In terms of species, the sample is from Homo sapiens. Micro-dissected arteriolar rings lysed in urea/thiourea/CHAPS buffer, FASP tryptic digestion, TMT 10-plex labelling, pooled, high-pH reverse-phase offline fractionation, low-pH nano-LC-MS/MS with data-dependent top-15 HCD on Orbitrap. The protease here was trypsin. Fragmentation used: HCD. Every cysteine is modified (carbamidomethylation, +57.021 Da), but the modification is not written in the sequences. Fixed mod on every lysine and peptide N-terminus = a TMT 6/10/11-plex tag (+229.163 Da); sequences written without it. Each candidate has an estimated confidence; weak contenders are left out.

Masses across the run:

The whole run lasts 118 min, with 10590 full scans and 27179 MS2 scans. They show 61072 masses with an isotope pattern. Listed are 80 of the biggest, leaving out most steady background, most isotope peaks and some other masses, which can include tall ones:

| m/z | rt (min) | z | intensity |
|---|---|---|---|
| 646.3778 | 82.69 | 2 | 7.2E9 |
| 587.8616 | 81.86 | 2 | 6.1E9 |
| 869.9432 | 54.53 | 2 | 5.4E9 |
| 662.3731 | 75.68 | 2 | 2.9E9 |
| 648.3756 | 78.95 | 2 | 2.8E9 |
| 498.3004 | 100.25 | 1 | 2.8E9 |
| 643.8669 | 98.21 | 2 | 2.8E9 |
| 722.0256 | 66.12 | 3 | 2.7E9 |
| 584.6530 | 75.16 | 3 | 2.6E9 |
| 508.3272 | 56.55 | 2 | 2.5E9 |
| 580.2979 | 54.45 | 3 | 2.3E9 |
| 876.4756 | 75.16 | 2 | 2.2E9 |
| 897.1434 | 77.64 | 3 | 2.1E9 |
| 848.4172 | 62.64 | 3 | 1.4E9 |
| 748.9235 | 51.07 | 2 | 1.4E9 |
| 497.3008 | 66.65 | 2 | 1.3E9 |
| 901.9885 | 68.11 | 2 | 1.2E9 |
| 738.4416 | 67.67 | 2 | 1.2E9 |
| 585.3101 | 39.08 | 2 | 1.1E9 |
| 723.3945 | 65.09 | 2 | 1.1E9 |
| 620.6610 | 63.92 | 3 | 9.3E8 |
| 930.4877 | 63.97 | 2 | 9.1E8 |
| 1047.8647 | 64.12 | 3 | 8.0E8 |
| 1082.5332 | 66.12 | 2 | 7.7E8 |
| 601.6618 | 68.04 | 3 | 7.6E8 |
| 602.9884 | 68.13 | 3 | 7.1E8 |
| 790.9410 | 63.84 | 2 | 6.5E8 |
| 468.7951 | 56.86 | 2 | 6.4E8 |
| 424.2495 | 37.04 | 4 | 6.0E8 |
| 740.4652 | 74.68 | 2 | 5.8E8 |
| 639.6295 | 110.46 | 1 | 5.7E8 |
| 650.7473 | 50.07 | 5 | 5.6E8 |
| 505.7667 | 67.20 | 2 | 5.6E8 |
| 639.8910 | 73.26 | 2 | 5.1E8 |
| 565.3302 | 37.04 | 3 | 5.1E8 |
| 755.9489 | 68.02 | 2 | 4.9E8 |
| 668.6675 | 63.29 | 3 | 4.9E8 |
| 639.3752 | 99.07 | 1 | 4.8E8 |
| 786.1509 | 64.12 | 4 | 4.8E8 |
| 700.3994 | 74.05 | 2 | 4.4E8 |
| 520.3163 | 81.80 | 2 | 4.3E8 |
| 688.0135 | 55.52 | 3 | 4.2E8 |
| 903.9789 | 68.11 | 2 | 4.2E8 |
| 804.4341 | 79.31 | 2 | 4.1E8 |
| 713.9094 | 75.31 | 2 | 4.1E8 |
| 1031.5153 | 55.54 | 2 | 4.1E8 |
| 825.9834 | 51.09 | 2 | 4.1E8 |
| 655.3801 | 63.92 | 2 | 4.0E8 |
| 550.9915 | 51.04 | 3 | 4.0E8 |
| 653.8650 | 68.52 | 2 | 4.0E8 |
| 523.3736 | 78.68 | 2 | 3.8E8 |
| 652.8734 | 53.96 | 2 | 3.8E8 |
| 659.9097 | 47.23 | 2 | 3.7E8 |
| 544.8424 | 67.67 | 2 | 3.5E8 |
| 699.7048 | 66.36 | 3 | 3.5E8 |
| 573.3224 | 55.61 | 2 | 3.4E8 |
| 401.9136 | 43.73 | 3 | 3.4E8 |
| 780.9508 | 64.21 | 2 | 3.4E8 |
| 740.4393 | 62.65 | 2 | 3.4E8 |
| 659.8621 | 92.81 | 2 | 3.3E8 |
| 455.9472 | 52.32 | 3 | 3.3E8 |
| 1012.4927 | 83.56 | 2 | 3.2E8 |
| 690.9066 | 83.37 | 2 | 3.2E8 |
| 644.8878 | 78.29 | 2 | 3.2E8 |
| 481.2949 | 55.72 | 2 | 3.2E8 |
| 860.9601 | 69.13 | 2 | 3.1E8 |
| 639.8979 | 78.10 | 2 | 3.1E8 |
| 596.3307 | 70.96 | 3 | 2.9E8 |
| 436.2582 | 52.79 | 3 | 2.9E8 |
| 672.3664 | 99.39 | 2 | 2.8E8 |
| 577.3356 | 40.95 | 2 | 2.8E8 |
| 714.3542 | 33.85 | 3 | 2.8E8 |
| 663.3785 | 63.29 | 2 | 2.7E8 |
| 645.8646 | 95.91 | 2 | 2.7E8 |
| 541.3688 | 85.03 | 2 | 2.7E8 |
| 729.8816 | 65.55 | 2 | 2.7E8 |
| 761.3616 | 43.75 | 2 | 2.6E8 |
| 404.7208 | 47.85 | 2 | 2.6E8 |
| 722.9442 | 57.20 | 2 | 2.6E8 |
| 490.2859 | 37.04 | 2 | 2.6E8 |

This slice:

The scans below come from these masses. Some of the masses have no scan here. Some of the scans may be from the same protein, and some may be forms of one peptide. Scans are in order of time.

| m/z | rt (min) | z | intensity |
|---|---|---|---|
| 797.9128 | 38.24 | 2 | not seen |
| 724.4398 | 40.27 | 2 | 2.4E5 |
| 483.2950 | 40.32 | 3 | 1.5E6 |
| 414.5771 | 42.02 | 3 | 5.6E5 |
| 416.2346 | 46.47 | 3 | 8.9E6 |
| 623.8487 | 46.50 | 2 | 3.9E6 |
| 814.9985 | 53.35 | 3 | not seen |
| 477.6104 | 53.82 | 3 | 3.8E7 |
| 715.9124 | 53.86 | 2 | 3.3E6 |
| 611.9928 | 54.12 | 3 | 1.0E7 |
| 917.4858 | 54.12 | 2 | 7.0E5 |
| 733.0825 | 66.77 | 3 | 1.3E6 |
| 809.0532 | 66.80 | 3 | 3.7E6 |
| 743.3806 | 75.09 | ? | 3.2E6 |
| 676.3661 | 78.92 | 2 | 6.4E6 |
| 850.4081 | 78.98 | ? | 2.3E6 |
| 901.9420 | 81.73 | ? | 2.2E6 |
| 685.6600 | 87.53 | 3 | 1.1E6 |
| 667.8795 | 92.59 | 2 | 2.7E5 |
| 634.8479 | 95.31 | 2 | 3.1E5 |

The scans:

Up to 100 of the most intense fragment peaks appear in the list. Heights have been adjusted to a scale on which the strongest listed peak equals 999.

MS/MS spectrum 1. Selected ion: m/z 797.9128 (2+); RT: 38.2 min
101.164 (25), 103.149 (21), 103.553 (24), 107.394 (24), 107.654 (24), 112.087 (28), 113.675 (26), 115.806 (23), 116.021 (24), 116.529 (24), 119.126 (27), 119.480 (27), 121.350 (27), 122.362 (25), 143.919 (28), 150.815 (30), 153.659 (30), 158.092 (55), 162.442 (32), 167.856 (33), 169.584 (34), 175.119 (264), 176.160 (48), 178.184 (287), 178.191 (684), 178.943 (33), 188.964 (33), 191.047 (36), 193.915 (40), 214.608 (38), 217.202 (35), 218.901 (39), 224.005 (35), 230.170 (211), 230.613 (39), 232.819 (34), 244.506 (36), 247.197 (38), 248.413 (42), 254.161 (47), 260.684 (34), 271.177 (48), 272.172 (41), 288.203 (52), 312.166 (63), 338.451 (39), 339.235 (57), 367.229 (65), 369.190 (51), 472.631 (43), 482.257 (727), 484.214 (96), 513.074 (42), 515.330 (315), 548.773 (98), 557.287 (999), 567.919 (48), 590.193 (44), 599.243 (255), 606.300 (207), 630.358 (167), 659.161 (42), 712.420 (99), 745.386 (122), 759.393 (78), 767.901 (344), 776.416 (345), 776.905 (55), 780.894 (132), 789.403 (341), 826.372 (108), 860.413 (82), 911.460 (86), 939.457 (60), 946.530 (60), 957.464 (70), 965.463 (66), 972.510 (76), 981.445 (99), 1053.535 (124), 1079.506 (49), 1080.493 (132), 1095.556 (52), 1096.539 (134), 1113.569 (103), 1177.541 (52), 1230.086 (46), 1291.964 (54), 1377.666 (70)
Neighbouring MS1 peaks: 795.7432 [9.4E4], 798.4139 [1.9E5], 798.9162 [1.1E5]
Call: HDPRDDDLNLR
Chance of being right: 99%
Peak annotations:
y9++ 557.287
b2 482.257
p-NH3++ 789.403
y4 515.330
y1 175.119
internal PRDDD 599.243
intact tag 230.170
y5 630.358
y9-NH3 1096.539
b7 1080.493
y6 745.386
y9 1113.569
y9-NH3++ 548.773
internal DPRD 484.214
y7 860.413
b6 965.463
b1 367.229
a1 339.235
y1-NH3 158.092
y9-H2O 1095.556
y2 288.203
internal DPR 369.190
y2-NH3 271.177
internal PR 254.161
Imm-R-NH3 112.087

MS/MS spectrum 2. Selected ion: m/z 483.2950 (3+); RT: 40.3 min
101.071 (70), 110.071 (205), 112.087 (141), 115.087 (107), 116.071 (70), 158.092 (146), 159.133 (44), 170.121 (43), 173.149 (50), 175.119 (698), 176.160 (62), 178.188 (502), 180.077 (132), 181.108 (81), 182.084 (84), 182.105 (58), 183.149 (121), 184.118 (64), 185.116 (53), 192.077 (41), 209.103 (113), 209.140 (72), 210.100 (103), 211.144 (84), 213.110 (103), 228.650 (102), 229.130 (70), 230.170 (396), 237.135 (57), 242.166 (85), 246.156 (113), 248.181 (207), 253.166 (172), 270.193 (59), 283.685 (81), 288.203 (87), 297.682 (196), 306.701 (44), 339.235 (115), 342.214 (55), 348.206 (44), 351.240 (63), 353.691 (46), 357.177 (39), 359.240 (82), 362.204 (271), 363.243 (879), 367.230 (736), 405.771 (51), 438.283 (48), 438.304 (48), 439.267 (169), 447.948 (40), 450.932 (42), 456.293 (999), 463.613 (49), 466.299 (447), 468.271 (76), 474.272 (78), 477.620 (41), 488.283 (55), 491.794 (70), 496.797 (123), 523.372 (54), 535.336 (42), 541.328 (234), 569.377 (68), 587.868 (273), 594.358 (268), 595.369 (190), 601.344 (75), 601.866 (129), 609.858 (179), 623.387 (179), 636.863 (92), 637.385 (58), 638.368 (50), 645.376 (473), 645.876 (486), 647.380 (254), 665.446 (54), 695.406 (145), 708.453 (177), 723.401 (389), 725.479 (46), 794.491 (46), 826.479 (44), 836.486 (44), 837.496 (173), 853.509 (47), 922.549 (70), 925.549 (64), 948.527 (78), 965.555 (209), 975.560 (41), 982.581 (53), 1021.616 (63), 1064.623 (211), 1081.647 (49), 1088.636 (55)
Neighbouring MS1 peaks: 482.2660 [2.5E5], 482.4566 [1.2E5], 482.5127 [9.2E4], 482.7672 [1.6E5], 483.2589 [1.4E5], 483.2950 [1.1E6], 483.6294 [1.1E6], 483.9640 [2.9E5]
Call: HVQELRPIAR
Chance of being right: 99%
Peak annotations:
y4 456.293
y6++ 363.243
b1 367.230
y1 175.119
b2 466.299
intact tag 230.170
b4 723.401
b4++ 362.204
b3 594.358
y9++ 541.328
y9-NH3 1064.623
y8-NH3 965.555
Imm-H 110.071
b3++ 297.682
y5-NH3 595.369
y6-NH3 708.453
y7-NH3 837.496
y4-NH3 439.267
y1-NH3 158.092
a4 695.406
Imm-R-NH3 112.087
b8++ 601.866
b6++ 496.797
internal PI-CO 183.149
a1 339.235
y2 246.156
y4++ 228.650
internal PI 211.144
y3 359.240
Imm-Q 101.071
y8++ 491.794
y2-NH3 229.130
b1++ 184.118
internal LR 270.193
b9++ 637.385
b6-NH3++ 488.283
y3-NH3 342.214
y8 982.581
y9 1081.647
a2 438.304
y4-H2O 438.283
b4-NH3++ 353.691
y6 725.479
b5 836.486
y5++ 306.701
b6-NH3 975.560
p-NH3+++ 477.620
internal VQE 357.177

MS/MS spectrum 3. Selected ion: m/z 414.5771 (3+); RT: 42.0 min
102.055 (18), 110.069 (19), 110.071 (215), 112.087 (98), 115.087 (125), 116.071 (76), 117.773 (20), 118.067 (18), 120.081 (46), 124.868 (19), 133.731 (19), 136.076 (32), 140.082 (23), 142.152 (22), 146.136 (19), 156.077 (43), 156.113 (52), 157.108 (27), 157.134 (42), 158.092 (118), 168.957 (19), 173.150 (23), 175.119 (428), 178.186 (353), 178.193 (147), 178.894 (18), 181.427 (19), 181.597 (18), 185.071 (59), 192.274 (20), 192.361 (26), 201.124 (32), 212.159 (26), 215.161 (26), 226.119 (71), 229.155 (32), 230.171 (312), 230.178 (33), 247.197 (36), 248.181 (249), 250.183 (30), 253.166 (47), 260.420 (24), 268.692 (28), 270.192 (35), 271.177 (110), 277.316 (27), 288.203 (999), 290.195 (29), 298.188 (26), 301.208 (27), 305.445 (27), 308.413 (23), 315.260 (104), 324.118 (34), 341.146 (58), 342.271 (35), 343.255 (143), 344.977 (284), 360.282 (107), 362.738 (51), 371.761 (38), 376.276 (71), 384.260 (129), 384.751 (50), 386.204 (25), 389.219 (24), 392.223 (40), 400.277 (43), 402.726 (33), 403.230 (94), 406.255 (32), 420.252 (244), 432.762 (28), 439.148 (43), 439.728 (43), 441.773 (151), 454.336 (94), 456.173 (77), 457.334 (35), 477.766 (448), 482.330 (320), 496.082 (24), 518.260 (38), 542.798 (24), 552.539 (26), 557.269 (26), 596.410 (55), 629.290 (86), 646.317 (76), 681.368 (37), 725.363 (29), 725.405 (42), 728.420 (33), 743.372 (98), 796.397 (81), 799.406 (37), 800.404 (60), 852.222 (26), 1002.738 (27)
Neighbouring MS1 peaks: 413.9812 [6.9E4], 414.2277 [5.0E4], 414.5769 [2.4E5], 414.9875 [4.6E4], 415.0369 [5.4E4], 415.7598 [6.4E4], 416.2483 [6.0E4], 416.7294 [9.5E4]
Call: LRPQDDIR
Chance of being right: 99%
Peak annotations:
y2 288.203
b6++ 477.766
y1 175.119
b2-NH3 482.330
intact tag 230.171
b5++ 420.252
b1 343.255
y1-NH3 158.092
y2-NH3 271.177
a1 315.260
Imm-R-NH3 112.087
y6 743.372
y3 403.230
y5-NH3 629.290
internal PQDD 456.173
y5 646.317
internal PQ 226.119
internal PQD 341.146
b3 596.410
b4++ 362.738
y4 518.260
y2-H2O 270.192
b2++ 250.183
y6-H2O 725.363
b3-NH3++ 290.195
y1-H2O 157.108
y3-NH3 386.204

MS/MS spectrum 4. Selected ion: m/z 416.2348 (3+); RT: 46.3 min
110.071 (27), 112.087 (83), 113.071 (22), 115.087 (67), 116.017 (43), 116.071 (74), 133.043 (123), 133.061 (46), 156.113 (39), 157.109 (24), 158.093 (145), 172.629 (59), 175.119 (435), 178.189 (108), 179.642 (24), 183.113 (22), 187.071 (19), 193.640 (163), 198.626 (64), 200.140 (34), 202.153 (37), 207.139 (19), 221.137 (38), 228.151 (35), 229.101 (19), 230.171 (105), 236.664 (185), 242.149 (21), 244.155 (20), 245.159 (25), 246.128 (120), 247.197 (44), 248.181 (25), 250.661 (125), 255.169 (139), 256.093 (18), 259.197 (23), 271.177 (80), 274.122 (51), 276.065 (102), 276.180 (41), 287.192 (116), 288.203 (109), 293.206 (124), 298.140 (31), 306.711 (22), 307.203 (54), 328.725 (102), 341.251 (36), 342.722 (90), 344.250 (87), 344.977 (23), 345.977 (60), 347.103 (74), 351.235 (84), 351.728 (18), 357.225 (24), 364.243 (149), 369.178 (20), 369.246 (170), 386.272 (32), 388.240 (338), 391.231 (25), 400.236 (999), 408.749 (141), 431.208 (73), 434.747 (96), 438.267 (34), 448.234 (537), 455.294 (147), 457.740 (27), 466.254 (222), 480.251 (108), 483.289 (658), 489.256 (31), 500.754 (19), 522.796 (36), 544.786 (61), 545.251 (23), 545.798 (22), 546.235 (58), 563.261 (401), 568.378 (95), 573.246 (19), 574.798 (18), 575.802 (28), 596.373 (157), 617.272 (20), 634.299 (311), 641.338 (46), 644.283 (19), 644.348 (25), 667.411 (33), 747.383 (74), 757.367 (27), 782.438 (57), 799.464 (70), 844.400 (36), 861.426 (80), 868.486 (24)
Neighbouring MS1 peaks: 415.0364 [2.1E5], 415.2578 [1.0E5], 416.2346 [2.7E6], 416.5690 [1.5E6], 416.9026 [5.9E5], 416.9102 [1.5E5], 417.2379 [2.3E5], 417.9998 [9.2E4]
Call: RNLADCLR
Chance of being right: 99%
Peak annotations:
b5++ 400.236
b2-NH3 483.289
y3 448.234
y1 175.119
y4 563.261
y5 634.299
b1++ 193.640
b3-NH3 596.373
y1-NH3 158.093
b2++ 250.661
Imm-C(cam) 133.043
internal CL-CO 246.128
y2 288.203
b6++ 480.251
intact tag 230.171
internal DC 276.065
b4++ 342.722
Imm-R-NH3 112.087
y2-NH3 271.177
y7 861.426
internal ADC 347.103
y6 747.383
b5 799.464
y4-NH3 546.235
b5-NH3 782.438
b3++ 307.203
internal CL 274.122
y7-NH3 844.400
b4-NH3 667.411
b1 386.272
b5-H2O++ 391.231
y1-H2O 157.109
y4-H2O 545.251
b2-NH3++ 242.149
y5-NH3 617.272
internal AD 187.071

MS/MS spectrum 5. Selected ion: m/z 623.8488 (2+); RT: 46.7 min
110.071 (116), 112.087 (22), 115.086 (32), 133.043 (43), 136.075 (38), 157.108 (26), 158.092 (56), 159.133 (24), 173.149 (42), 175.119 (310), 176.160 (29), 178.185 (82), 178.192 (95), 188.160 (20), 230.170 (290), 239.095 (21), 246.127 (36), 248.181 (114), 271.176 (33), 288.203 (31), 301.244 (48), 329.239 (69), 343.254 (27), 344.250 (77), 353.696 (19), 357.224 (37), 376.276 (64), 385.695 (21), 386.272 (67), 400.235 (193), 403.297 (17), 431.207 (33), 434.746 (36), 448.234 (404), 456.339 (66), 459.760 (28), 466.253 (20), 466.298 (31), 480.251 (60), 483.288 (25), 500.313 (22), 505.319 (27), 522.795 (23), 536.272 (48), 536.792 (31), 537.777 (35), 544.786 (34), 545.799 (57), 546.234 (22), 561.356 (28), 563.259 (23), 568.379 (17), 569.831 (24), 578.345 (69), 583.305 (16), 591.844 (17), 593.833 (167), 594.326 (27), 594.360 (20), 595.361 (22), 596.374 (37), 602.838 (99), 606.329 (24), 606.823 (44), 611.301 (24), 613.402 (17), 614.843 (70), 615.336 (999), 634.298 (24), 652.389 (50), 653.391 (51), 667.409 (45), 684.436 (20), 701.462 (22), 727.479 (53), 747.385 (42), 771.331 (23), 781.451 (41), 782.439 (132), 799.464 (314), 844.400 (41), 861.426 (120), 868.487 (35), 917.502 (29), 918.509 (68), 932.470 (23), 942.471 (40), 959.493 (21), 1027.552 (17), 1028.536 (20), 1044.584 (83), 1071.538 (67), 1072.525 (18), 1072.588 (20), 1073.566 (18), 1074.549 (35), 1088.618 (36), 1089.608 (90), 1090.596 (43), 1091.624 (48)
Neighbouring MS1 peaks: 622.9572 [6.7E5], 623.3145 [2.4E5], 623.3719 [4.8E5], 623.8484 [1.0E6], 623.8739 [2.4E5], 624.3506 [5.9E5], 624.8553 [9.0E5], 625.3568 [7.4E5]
Same neutral mass as scan 4, at another charge and at about the same time. Shared peaks include that scan's b6++, y1, y2, y3, y4, y5, y6 and y7.
Call: RNLADCLR
Chance of being right: 99%
Peak annotations:
p-NH3++ 615.336
y3 448.234
b5 799.464
y1 175.119
intact tag 230.170
b5++ 400.235
b5-NH3 782.439
y7 861.426
a7 1044.584
p-H2O++ 614.843
b1 386.272
b6++ 480.251
y1-NH3 158.092
b4-NH3 667.409
Imm-C(cam) 133.043
y6 747.385
b5-H2O 781.451
y7-NH3 844.400
b6-NH3 942.471
b3-NH3 596.374
y3-NH3 431.207
y2-NH3 271.176
y2 288.203
b7++ 536.792
y1-H2O 157.108
b2-NH3 483.288
y5 634.298
y4 563.259
b2 500.313
Imm-R-NH3 112.087
y4-NH3 546.234
b6 959.493
b7 1072.588
b4 684.436
b3 613.402

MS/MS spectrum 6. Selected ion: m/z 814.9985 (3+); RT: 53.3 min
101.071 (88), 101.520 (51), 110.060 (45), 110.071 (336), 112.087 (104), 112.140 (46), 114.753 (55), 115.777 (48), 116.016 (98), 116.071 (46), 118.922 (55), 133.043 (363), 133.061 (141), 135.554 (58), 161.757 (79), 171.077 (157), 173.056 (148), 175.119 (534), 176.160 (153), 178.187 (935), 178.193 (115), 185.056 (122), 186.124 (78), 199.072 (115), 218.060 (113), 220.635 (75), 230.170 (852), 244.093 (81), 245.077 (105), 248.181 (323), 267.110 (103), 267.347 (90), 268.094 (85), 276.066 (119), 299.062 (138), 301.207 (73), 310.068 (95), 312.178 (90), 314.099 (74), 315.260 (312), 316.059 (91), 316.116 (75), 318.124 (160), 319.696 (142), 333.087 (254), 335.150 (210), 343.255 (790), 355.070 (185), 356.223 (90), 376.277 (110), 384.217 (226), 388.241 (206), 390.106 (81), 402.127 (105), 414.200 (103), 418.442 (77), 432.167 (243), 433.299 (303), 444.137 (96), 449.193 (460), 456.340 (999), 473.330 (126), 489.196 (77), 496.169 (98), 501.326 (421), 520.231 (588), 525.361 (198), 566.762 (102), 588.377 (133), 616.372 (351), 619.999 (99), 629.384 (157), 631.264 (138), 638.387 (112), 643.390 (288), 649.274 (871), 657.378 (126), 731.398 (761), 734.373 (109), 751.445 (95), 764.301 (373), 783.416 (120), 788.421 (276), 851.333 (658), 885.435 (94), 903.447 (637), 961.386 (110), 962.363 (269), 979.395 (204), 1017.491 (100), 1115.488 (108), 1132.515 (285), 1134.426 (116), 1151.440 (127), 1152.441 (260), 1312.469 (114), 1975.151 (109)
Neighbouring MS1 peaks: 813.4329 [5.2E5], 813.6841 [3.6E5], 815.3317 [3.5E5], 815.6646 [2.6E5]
Call: LLCN[Deamidated]GDNDCGDQSDEANCR
Chance of being right: 99%
Peak annotations:
b2 456.340
y5 649.274
intact tag 230.170
b1 343.255
b4 731.398
y7 851.333
b6 903.447
y4 520.231
y1 175.119
y3 449.193
y6 764.301
Imm-C(cam) 133.043
b3 616.372
a1 315.260
b8 1132.515
b5 788.421
y8-NH3 962.363
internal CN[Deamidated]G 333.087
y3-NH3 432.167
y2 335.150
y8 979.395
y2-NH3 318.124
internal N[Deamidated]G 173.056
y5-H2O 631.264
a3 588.377
y10 1151.440
internal CN[Deamidated] 276.066
internal CG 218.060
y8-H2O 961.386
b8-NH3 1115.488
internal DE 245.077
internal N[Deamidated]GDN 402.127
Imm-R-NH3 112.087
b7 1017.491
b6-H2O 885.435
Imm-Q 101.071
internal NDC 390.106
internal DQ 244.093
internal DEA 316.116

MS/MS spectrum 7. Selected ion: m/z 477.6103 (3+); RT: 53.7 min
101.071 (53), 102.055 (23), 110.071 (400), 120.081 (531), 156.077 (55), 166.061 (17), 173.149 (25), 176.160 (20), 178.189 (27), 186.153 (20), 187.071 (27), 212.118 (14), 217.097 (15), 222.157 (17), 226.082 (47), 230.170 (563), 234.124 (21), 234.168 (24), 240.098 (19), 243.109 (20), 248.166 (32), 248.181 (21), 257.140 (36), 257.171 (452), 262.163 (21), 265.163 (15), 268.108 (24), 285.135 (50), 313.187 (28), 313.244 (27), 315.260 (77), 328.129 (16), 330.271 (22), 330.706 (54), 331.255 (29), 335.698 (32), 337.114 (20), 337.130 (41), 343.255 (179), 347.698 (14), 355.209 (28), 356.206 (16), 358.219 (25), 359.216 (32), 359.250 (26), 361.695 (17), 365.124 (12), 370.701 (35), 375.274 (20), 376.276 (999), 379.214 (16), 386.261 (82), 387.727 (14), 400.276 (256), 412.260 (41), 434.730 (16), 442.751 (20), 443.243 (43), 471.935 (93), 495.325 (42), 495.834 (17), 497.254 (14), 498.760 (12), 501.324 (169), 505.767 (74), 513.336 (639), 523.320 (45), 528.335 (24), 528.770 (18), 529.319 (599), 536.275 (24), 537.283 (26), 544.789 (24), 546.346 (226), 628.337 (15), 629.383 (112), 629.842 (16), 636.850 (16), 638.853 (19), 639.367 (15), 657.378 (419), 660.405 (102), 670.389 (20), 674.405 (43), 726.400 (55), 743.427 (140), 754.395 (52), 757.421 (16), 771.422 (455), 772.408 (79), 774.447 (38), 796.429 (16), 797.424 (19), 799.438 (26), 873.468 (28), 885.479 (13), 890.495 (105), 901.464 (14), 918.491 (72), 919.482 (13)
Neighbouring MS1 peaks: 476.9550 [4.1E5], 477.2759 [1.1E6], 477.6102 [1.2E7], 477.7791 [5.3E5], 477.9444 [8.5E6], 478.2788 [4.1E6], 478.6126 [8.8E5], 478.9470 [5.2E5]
Call: LGEQNFHK
Chance of being right: 99%
Peak annotations:
y1 376.276
y2 513.336
b3 529.319
intact tag 230.170
Imm-F 120.081
b5 771.422
y2++ 257.171
b4 657.378
Imm-H 110.071
b2 400.276
b1 343.255
a3 501.324
a5 743.427
a4 629.383
a6 890.495
y3 660.405
p-NH3+++ 471.935
a1 315.260
b6 918.491
y3++ 330.706
Imm-Q 101.071
b5-NH3 754.395
internal FH 285.135
y5-NH3++ 443.243
y2-H2O 495.325
y4 774.447
internal FH-CO 257.140
internal GE 187.071
y1-NH3 359.250
y7-NH3++ 536.275
y7++ 544.789
Imm-E 102.055
internal QN 243.109
y4-NH3 757.421
y4-NH3++ 379.214
b4-H2O 639.367
b6-NH3 901.464
y4++ 387.727
y5-NH3 885.479

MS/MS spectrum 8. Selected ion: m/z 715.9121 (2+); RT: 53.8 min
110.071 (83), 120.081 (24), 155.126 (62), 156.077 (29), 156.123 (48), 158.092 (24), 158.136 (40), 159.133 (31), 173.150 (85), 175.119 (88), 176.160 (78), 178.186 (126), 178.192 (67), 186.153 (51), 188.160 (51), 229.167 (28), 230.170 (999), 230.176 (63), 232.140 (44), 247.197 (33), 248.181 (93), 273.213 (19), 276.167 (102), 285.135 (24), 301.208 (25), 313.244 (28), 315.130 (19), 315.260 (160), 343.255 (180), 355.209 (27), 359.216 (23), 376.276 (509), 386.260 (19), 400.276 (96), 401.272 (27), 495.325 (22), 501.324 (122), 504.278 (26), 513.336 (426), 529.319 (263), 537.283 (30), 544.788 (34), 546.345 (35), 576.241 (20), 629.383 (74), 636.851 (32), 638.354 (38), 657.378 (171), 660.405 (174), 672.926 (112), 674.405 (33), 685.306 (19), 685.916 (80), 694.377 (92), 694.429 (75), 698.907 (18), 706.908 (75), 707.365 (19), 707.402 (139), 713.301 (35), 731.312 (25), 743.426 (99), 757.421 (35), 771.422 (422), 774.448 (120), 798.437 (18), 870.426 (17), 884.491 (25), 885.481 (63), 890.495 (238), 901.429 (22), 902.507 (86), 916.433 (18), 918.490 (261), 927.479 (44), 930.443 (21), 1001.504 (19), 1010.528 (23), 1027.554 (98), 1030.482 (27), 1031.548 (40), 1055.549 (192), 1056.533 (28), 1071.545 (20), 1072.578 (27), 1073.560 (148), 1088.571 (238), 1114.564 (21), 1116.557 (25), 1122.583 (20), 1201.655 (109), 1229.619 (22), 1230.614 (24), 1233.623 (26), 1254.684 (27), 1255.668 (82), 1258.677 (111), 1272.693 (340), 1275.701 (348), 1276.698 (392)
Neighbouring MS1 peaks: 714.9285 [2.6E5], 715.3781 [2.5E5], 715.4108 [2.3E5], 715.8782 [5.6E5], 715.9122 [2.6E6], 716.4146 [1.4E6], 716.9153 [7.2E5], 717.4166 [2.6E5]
Same neutral mass as scan 7, in a different charge state and at about the same time. Shared peaks include scan 7's b4, b5, b6, y1, y2, y3, y4 and y7++.
Call: LGEQNFHK
Chance of being right: 99%
Peak annotations:
intact tag 230.170
y1 376.276
y2 513.336
b5 771.422
b3 529.319
b6 918.490
a6 890.495
y7 1088.571
b7 1055.549
b1 343.255
y3 660.405
b4 657.378
a1 315.260
p-NH3++ 707.402
a3 501.324
y4 774.448
a5 743.426
a7 1027.554
b2 400.276
y5 902.507
Imm-H 110.071
p-H2O++ 706.908
a4 629.383
y5-NH3 885.481
y6 1031.548
y4-NH3 757.421
y7++ 544.788
internal FH 285.135
Imm-F 120.081
y2-H2O 495.325
y7-NH3 1071.545
internal GEQ 315.130

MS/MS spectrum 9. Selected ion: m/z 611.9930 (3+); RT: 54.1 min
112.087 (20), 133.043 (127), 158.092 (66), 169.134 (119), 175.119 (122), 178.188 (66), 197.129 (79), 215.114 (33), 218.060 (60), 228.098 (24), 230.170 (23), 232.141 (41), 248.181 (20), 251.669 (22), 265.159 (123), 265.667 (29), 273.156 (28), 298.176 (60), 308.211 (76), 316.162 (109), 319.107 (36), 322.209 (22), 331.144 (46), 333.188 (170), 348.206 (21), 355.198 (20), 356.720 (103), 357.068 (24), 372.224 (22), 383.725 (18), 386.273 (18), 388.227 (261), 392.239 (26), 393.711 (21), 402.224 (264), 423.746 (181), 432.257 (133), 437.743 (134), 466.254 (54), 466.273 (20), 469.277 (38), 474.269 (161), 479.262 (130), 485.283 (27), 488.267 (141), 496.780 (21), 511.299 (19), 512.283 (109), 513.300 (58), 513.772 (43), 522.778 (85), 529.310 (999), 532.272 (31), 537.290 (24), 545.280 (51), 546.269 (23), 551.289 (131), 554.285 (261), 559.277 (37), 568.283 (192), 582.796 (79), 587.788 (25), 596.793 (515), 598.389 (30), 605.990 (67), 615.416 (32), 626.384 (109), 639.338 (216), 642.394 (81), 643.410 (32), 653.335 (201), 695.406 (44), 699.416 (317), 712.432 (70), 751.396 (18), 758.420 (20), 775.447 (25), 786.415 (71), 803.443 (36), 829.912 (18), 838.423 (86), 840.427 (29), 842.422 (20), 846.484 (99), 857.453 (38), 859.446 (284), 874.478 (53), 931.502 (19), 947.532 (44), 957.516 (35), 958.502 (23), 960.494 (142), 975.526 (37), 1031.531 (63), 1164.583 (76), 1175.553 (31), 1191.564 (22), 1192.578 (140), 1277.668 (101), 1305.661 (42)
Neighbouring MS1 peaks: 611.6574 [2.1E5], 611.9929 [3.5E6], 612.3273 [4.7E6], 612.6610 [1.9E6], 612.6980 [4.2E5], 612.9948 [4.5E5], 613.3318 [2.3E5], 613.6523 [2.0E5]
Call: RGSLCATCGLPVTGR
Chance of being right: 99%
Peak annotations:
y5 529.310
b9++ 596.793
y7 699.416
y8 859.446
b5++ 402.224
b10++ 653.335
b8++ 568.283
y3 333.188
y9 960.494
b7++ 488.267
b9 1192.578
b6++ 437.743
y4 432.257
b7-H2O++ 479.262
Imm-C(cam) 133.043
y5++ 265.159
y1 175.119
internal PV-CO 169.134
y3-NH3 316.162
b4-NH3 626.384
y5-NH3 512.283
a10 1277.668
a6 846.484
y6 642.394
internal PV 197.129
a9 1164.583
b5-NH3 786.415
p-H2O+++ 605.990
y1-NH3 158.092
y10 1031.531
internal PVT 298.176
internal CG 218.060
b3-NH3 513.300
b6 874.478
internal CGL 331.144
a7 947.532
b10 1305.661
y2 232.141
b6-NH3 857.453
b7 975.526
b8-H2O++ 559.277
b5 803.443
internal TCG 319.107
b7-H2O 957.516
y2-NH3 215.114
b4 643.410
a4 615.416
b9-NH3 1175.553
b3++ 265.667
a5 775.447
b9-H2O++ 587.788
b7-NH3 958.502
intact tag 230.170
b4++ 322.209
y11 1191.564
b5-NH3++ 393.711
Imm-R-NH3 112.087
internal PVTG 355.198
y8-NH3 842.422
y5-H2O 511.299
b1 386.273
b12++ 751.396

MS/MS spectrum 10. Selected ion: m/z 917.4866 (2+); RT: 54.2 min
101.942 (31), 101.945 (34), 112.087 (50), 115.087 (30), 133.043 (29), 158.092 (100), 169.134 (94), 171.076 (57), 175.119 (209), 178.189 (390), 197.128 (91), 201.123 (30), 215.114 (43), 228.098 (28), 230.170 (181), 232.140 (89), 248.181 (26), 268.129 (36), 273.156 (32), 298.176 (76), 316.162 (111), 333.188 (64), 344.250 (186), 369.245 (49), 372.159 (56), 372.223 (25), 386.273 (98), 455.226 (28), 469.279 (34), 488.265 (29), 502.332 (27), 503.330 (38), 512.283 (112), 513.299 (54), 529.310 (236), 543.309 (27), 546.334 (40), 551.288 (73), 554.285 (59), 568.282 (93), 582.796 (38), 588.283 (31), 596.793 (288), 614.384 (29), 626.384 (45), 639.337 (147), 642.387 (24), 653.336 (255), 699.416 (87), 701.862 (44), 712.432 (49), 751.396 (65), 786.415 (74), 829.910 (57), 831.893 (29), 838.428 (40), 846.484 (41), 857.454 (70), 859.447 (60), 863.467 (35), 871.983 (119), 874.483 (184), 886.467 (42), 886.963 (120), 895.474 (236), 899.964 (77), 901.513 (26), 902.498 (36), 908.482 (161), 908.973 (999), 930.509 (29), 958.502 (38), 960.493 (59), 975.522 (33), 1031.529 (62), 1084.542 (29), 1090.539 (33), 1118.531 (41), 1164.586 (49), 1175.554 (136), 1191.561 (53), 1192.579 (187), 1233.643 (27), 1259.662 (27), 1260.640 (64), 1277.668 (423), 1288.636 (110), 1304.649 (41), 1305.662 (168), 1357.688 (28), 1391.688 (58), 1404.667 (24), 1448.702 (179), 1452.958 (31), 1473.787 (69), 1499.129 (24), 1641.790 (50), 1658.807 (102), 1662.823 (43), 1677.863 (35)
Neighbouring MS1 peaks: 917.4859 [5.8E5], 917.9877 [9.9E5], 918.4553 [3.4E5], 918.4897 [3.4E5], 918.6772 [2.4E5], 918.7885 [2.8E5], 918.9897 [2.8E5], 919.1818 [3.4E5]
Same neutral mass as scan 9, at another charge and at about the same time. The peaks in common include that scan's y2, y3, y5, y7, y8, y9, y10 and y11.
Call: RGSLCATCGLPVTGR
Chance of being right: 99%
Peak annotations:
p-NH3++ 908.973
a10 1277.668
b9++ 596.793
b10++ 653.336
y5 529.310
y1 175.119
b9 1192.579
b6 874.483
intact tag 230.170
y14 1448.702
b10 1305.662
p-H2O++ 908.482
b9-NH3 1175.554
y5-NH3 512.283
y3-NH3 316.162
b10-NH3 1288.636
y1-NH3 158.092
b1 386.273
internal PV-CO 169.134
b8++ 568.282
internal PV 197.128
y2 232.140
y7 699.416
internal PVT 298.176
b5-NH3 786.415
b6-NH3 857.454
b12++ 751.396
y3 333.188
y10 1031.529
y8 859.447
y9 960.493
y13 1391.688
b3-NH3 513.299
y11 1191.561
Imm-R-NH3 112.087
a9 1164.586
b4-NH3 626.384
b11++ 701.862
y2-NH3 215.114
a6 846.484
y12 1304.649
b8-NH3 1118.531
b7-NH3 958.502
b7 975.522
b9-NH3++ 588.283
internal SL 201.123
Imm-C(cam) 133.043
b7++ 488.265
a3 502.332

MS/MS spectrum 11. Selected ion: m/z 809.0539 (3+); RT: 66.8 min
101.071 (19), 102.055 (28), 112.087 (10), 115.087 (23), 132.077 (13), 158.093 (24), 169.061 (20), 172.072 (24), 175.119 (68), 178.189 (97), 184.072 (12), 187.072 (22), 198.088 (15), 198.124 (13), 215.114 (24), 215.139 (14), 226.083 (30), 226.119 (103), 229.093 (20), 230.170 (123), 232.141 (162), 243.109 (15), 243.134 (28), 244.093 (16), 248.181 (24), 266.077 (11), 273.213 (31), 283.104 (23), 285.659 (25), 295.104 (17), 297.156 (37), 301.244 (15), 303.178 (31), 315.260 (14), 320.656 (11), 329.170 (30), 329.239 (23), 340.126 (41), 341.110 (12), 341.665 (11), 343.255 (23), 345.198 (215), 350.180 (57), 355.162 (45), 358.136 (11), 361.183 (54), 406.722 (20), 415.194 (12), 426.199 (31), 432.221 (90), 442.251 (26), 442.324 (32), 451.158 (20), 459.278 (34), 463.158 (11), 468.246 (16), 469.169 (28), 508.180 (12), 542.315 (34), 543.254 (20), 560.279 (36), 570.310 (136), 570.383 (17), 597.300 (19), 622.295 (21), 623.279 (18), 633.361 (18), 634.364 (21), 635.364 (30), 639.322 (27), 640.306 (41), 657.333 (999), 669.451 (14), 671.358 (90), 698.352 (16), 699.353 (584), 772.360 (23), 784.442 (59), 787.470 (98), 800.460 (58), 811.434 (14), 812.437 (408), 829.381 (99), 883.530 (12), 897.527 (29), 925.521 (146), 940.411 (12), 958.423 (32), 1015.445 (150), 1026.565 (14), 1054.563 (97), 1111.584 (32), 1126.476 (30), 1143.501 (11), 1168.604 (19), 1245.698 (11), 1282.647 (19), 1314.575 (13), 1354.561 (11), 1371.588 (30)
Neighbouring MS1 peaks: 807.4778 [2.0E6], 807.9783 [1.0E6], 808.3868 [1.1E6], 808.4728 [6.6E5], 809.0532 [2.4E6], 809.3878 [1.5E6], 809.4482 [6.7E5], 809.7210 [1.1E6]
Call: DPQELLEGGNQGEGDPQAEGR
Chance of being right: 99%
Peak annotations:
y6 657.333
b4 699.353
b5 812.437
b1 345.198
y2 232.141
y10 1015.445
b6 925.521
b3 570.310
intact tag 230.170
internal PQ 226.119
y8 829.381
b7 1054.563
a4 671.358
y4 432.221
y1 175.119
a5 784.442
y3 361.183
internal PQE 355.162
y6-NH3 640.306
internal PQA 297.156
y5 560.279
a3 542.315
b8 1111.584
y9 958.423
internal PQAE 426.199
internal EGG-H2O 226.083
y14 1371.588
y6++ 329.170
y11-NH3 1126.476
a6 897.527
Imm-E 102.055
internal EL 243.134
y6-H2O 639.322
b2 442.251
y1-NH3 158.093
internal GN 172.072
y2-NH3 215.114
y7 772.360
internal EG 187.072
internal EG-H2O 169.061
internal GGN 229.093
y5-NH3 543.254
b10 1282.647
Imm-Q 101.071
b9 1168.604
internal PQEL 468.246
internal EGG 244.093
internal NQ 243.109
a7 1026.565
internal EL-CO 215.139
internal PQ-CO 198.124
y13 1314.575
y9-H2O 940.411
y8++ 415.194
y11 1143.501
y14-NH3 1354.561
y6-NH3++ 320.656
internal EGGN 358.136
Imm-R-NH3 112.087

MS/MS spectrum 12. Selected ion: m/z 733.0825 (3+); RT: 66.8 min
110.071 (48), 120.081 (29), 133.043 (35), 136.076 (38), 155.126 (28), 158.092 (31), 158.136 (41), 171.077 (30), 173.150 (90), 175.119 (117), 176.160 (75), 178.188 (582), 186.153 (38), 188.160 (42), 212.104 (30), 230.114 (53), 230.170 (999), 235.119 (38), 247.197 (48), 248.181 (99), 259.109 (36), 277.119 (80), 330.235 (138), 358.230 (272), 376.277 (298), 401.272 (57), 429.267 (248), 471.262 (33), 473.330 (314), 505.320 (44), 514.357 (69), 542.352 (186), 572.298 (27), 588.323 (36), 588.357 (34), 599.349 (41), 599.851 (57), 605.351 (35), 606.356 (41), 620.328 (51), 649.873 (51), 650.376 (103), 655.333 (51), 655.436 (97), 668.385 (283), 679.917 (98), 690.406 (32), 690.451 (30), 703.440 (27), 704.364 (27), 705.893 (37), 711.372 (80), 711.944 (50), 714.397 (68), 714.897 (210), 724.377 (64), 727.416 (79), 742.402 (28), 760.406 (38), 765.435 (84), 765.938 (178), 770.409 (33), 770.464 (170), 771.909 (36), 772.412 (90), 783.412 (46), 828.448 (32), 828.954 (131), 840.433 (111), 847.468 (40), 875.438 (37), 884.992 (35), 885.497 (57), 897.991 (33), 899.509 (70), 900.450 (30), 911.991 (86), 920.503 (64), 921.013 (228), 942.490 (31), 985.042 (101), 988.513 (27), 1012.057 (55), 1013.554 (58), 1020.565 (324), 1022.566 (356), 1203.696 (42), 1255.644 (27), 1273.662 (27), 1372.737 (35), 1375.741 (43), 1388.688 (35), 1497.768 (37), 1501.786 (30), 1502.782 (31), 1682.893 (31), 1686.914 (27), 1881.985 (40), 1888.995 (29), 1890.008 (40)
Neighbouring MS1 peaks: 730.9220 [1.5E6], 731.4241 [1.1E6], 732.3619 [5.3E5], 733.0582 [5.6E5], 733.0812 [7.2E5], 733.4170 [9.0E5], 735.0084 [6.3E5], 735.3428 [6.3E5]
Call: QAILDETKGDYEK
Chance of being right: 99%
Peak annotations:
intact tag 230.170
y1 376.277
y3 668.385
b1 358.230
b2 429.267
b3 542.352
b5 770.464
a1 330.235
y5 840.433
y3-H2O 650.376
b4 655.436
y12-NH3++ 911.991
b10++ 765.435
p-NH3+++ 727.416
b6 899.509
a3 514.357
y8++ 714.397
y12++ 920.503
a2 401.272
y6++ M+1 599.851
y11++ M+1 885.497
y7++ 649.873
y4 783.412
y2 505.320
y6++ 599.349
Imm-Y 136.076
y9++ 771.909
y11++ 884.992
internal ETK 588.357
y10++ 828.448

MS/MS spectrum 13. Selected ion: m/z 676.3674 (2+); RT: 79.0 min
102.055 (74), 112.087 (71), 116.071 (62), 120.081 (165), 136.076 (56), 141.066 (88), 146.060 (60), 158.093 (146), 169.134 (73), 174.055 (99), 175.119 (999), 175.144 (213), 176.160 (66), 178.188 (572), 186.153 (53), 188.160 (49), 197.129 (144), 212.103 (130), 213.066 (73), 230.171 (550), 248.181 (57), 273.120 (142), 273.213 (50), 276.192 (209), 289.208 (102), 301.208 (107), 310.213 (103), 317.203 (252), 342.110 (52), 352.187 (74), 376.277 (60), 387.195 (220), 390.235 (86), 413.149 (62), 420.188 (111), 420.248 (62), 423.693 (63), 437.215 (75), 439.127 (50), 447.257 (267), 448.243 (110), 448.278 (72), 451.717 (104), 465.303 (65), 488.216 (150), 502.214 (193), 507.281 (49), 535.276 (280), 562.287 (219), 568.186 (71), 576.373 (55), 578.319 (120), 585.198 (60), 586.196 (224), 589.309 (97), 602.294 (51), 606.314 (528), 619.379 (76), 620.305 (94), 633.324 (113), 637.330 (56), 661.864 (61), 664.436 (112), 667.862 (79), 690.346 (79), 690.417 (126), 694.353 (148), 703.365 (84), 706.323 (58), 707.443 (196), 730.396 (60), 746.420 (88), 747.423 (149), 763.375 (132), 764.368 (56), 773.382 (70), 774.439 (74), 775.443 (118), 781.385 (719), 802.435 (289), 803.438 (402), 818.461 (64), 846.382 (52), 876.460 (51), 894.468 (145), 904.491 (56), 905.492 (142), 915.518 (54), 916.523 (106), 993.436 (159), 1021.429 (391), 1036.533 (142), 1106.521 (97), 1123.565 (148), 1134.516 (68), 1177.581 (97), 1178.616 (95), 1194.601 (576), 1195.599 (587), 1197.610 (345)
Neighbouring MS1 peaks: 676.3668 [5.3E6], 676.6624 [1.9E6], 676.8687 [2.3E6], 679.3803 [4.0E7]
Call: SMSAPVIFDR
Chance of being right: 99%
Peak annotations:
y1 175.119
intact tag 230.171
b4 606.314
b6 802.435
b3 535.276
b1 317.203
Imm-F 120.081
y1-NH3 158.093
y2-NH3 273.120
a4 578.319
y3-NH3 420.188
b2 448.243
internal PVI 310.213
a1 289.208
y6 746.420
b5 703.365
y3 437.215
a6 774.439
Imm-R-NH3 112.087
a2 420.248
y8 904.491
b7 915.518
a3 507.281

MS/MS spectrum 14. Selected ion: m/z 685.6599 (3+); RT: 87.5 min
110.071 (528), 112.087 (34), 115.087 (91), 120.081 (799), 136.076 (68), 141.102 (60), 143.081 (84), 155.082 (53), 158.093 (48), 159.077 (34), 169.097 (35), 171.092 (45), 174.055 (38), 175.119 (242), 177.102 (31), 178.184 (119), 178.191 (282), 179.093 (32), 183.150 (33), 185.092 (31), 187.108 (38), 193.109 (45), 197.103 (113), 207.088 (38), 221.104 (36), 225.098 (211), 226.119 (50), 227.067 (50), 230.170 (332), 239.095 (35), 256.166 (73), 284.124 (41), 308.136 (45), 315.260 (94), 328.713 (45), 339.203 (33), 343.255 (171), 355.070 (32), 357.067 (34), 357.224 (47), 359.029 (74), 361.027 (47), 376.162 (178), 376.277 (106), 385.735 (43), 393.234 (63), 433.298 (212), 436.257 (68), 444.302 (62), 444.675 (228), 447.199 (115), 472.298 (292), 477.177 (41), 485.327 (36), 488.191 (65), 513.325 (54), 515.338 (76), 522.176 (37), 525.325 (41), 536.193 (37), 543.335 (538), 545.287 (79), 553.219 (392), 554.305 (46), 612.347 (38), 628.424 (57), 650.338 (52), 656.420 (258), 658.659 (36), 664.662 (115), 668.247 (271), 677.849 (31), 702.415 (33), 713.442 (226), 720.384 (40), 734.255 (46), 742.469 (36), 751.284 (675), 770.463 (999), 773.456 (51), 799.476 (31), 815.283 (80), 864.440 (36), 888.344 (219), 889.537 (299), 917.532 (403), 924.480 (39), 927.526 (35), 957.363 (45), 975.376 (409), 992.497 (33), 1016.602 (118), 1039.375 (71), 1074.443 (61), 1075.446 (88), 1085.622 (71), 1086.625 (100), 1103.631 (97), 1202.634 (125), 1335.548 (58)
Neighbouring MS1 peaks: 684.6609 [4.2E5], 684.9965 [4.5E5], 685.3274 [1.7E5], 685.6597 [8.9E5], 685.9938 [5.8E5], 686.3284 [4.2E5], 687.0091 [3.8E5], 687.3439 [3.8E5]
Call: IEALGGFVSHM[Oxidation]DCW[Dioxidation]R
Chance of being right: 90%
Peak annotations:
b6 770.463
Imm-F 120.081
y5-CH4SO 751.284
b3 543.335
Imm-H 110.071
y7-CH4SO 975.376
b7 917.532
y3 553.219
intact tag 230.170
a7 889.537
b2 472.298
y4 668.247
b4 656.420
y1 175.119
b5 713.442
y6-CH4SO 888.344
internal SH 225.098
y2-NH3 376.162
b1 343.255
b8 1016.602
internal SH-CO 197.103
b9 1103.631
a1 315.260
y5 815.283
a3 515.338
y7 1039.375
b9-H2O 1085.622
a2 444.302
y8-CH4SO 1074.443
y11-CH4SO 1335.548
a4 628.424
y1-NH3 158.093
b3-H2O 525.325
internal SH-H2O 207.088
internal VS 187.108
y3-NH3 536.193
a6 742.469
internal VS-H2O 169.097
Imm-R-NH3 112.087

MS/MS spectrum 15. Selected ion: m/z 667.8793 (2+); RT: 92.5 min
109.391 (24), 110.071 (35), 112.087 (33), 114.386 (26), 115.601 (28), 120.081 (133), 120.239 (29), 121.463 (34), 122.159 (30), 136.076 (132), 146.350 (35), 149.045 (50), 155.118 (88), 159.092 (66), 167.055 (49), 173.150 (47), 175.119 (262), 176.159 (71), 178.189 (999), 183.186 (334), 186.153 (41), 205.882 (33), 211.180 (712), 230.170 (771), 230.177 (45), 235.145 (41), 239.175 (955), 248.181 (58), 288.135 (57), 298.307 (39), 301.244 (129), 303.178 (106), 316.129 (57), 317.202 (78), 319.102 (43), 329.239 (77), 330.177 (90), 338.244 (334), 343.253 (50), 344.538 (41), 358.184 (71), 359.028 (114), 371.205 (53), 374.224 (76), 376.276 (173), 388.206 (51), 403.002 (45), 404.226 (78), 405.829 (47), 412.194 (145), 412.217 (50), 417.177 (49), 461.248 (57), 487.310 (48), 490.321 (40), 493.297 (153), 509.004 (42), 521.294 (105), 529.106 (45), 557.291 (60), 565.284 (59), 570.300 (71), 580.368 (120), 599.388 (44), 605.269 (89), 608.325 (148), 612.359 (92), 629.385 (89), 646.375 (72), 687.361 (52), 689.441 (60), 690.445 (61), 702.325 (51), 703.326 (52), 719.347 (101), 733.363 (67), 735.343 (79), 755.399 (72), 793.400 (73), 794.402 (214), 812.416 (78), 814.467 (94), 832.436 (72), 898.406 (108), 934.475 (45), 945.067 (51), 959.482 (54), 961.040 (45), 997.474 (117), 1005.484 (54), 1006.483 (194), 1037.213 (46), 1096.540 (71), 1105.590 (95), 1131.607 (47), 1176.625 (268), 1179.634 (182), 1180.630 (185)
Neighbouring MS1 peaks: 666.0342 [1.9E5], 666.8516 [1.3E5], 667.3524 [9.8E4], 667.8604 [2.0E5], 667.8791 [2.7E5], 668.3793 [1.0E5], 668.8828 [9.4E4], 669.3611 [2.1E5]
Call: SGFSFGFK
Chance of being right: 90%
Peak annotations:
intact tag 230.170
b6-H2O 794.402
y1 376.276
a3 493.297
b4 608.325
Imm-F 120.081
y3 580.368
b3 521.294
y5 814.467
b6 812.416
b1 317.202
b2 374.224
b5 755.399
b7 959.482

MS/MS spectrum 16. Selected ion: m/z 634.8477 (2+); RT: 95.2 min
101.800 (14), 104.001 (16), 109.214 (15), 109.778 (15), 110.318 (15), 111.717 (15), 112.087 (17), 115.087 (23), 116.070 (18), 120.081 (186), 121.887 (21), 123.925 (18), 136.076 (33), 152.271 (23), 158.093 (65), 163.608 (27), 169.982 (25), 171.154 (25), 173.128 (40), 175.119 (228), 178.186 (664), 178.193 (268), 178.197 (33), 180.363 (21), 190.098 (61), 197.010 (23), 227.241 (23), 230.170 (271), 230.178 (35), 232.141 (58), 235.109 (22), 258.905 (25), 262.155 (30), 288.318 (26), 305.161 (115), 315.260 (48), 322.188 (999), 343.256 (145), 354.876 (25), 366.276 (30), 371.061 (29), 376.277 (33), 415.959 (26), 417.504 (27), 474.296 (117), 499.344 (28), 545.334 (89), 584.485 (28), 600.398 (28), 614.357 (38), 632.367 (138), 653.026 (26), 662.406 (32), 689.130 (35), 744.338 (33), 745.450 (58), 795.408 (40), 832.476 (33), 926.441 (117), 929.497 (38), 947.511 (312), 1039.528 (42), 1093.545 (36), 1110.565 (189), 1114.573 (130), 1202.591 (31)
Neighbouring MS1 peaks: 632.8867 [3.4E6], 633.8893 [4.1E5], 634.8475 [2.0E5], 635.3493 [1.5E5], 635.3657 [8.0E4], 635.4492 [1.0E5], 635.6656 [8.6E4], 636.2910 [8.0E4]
Call: LMASLSDFR
Chance of being right: 99%
Peak annotations:
y2 322.188
b7 947.511
intact tag 230.170
y1 175.119
Imm-F 120.081
b1 343.256
b4 632.367
y8 926.441
b2 474.296
y2-NH3 305.161
b3 545.334
y1-NH3 158.093
b5 745.450
a1 315.260
y7 795.408
b4-H2O 614.357
b7-H2O 929.497
b6 832.476
Imm-R-NH3 112.087

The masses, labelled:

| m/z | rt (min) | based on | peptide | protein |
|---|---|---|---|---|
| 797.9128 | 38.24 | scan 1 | HDPRDDDLNLR | COL6A2 |
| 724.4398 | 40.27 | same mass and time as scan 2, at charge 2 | HVQELRPIAR | SSH3 |
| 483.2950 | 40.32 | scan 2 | HVQELRPIAR | SSH3 |
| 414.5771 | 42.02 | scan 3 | LRPQDDIR | SSH3 |
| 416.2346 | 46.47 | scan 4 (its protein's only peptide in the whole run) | RNLADCLR | PSMB2 (rests on one peptide) |
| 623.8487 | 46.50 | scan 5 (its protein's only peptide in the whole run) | RNLADCLR | PSMB2 (rests on one peptide) |
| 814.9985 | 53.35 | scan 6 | LLCN[Deamidated]GDNDCGDQSDEANCR | C8B |
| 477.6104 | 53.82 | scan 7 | LGEQNFHK | COL6A2 |
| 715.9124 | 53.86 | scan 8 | LGEQNFHK | COL6A2 |
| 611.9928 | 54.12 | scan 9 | RGSLCATCGLPVTGR | TGFB1I1 |
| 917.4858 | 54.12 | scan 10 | RGSLCATCGLPVTGR | TGFB1I1 |
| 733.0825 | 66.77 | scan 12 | QAILDETKGDYEK | ANXA1 |
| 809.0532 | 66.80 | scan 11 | DPQELLEGGNQGEGDPQAEGR | PPM1F |
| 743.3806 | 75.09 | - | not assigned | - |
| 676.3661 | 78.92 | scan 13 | SMSAPVIFDR | SNX2 |
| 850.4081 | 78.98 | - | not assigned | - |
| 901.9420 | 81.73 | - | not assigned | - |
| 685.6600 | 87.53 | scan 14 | IEALGGFVSHM[Oxidation]DCW[Dioxidation]R | PPM1F |
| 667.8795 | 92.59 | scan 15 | SGFSFGFK | C8B |
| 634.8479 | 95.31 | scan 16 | LMASLSDFR | TGFB1I1 |

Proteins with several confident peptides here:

- Scans 1, 7 and 8: 2 peptides of Collagen alpha-2(VI) chain (COL6A2, P12110). These scans cover residues 735-745 and 844-851 of its 1019 residues.
- Scans 2 and 3: 2 peptides of Protein phosphatase Slingshot homolog 3 (SSH3, Q8TE77). These scans cover residues 105-112 and 442-451 of its 659 residues.
- Scans 6 and 15: 2 peptides of Complement component C8 beta chain (C8B, P07358). These scans cover residues 138-156 and 252-259 of its 591 residues.
- Scans 9, 10 and 16: 2 peptides of Transforming growth factor beta-1-induced transcript 1 protein (TGFB1I1, O43294). These scans cover residues 161-169 and 401-415 of its 461 residues.
- Scans 11 and 14: 2 peptides of Protein phosphatase 1F (PPM1F, P49593). These scans cover residues 303-317 and 415-435 of its 454 residues.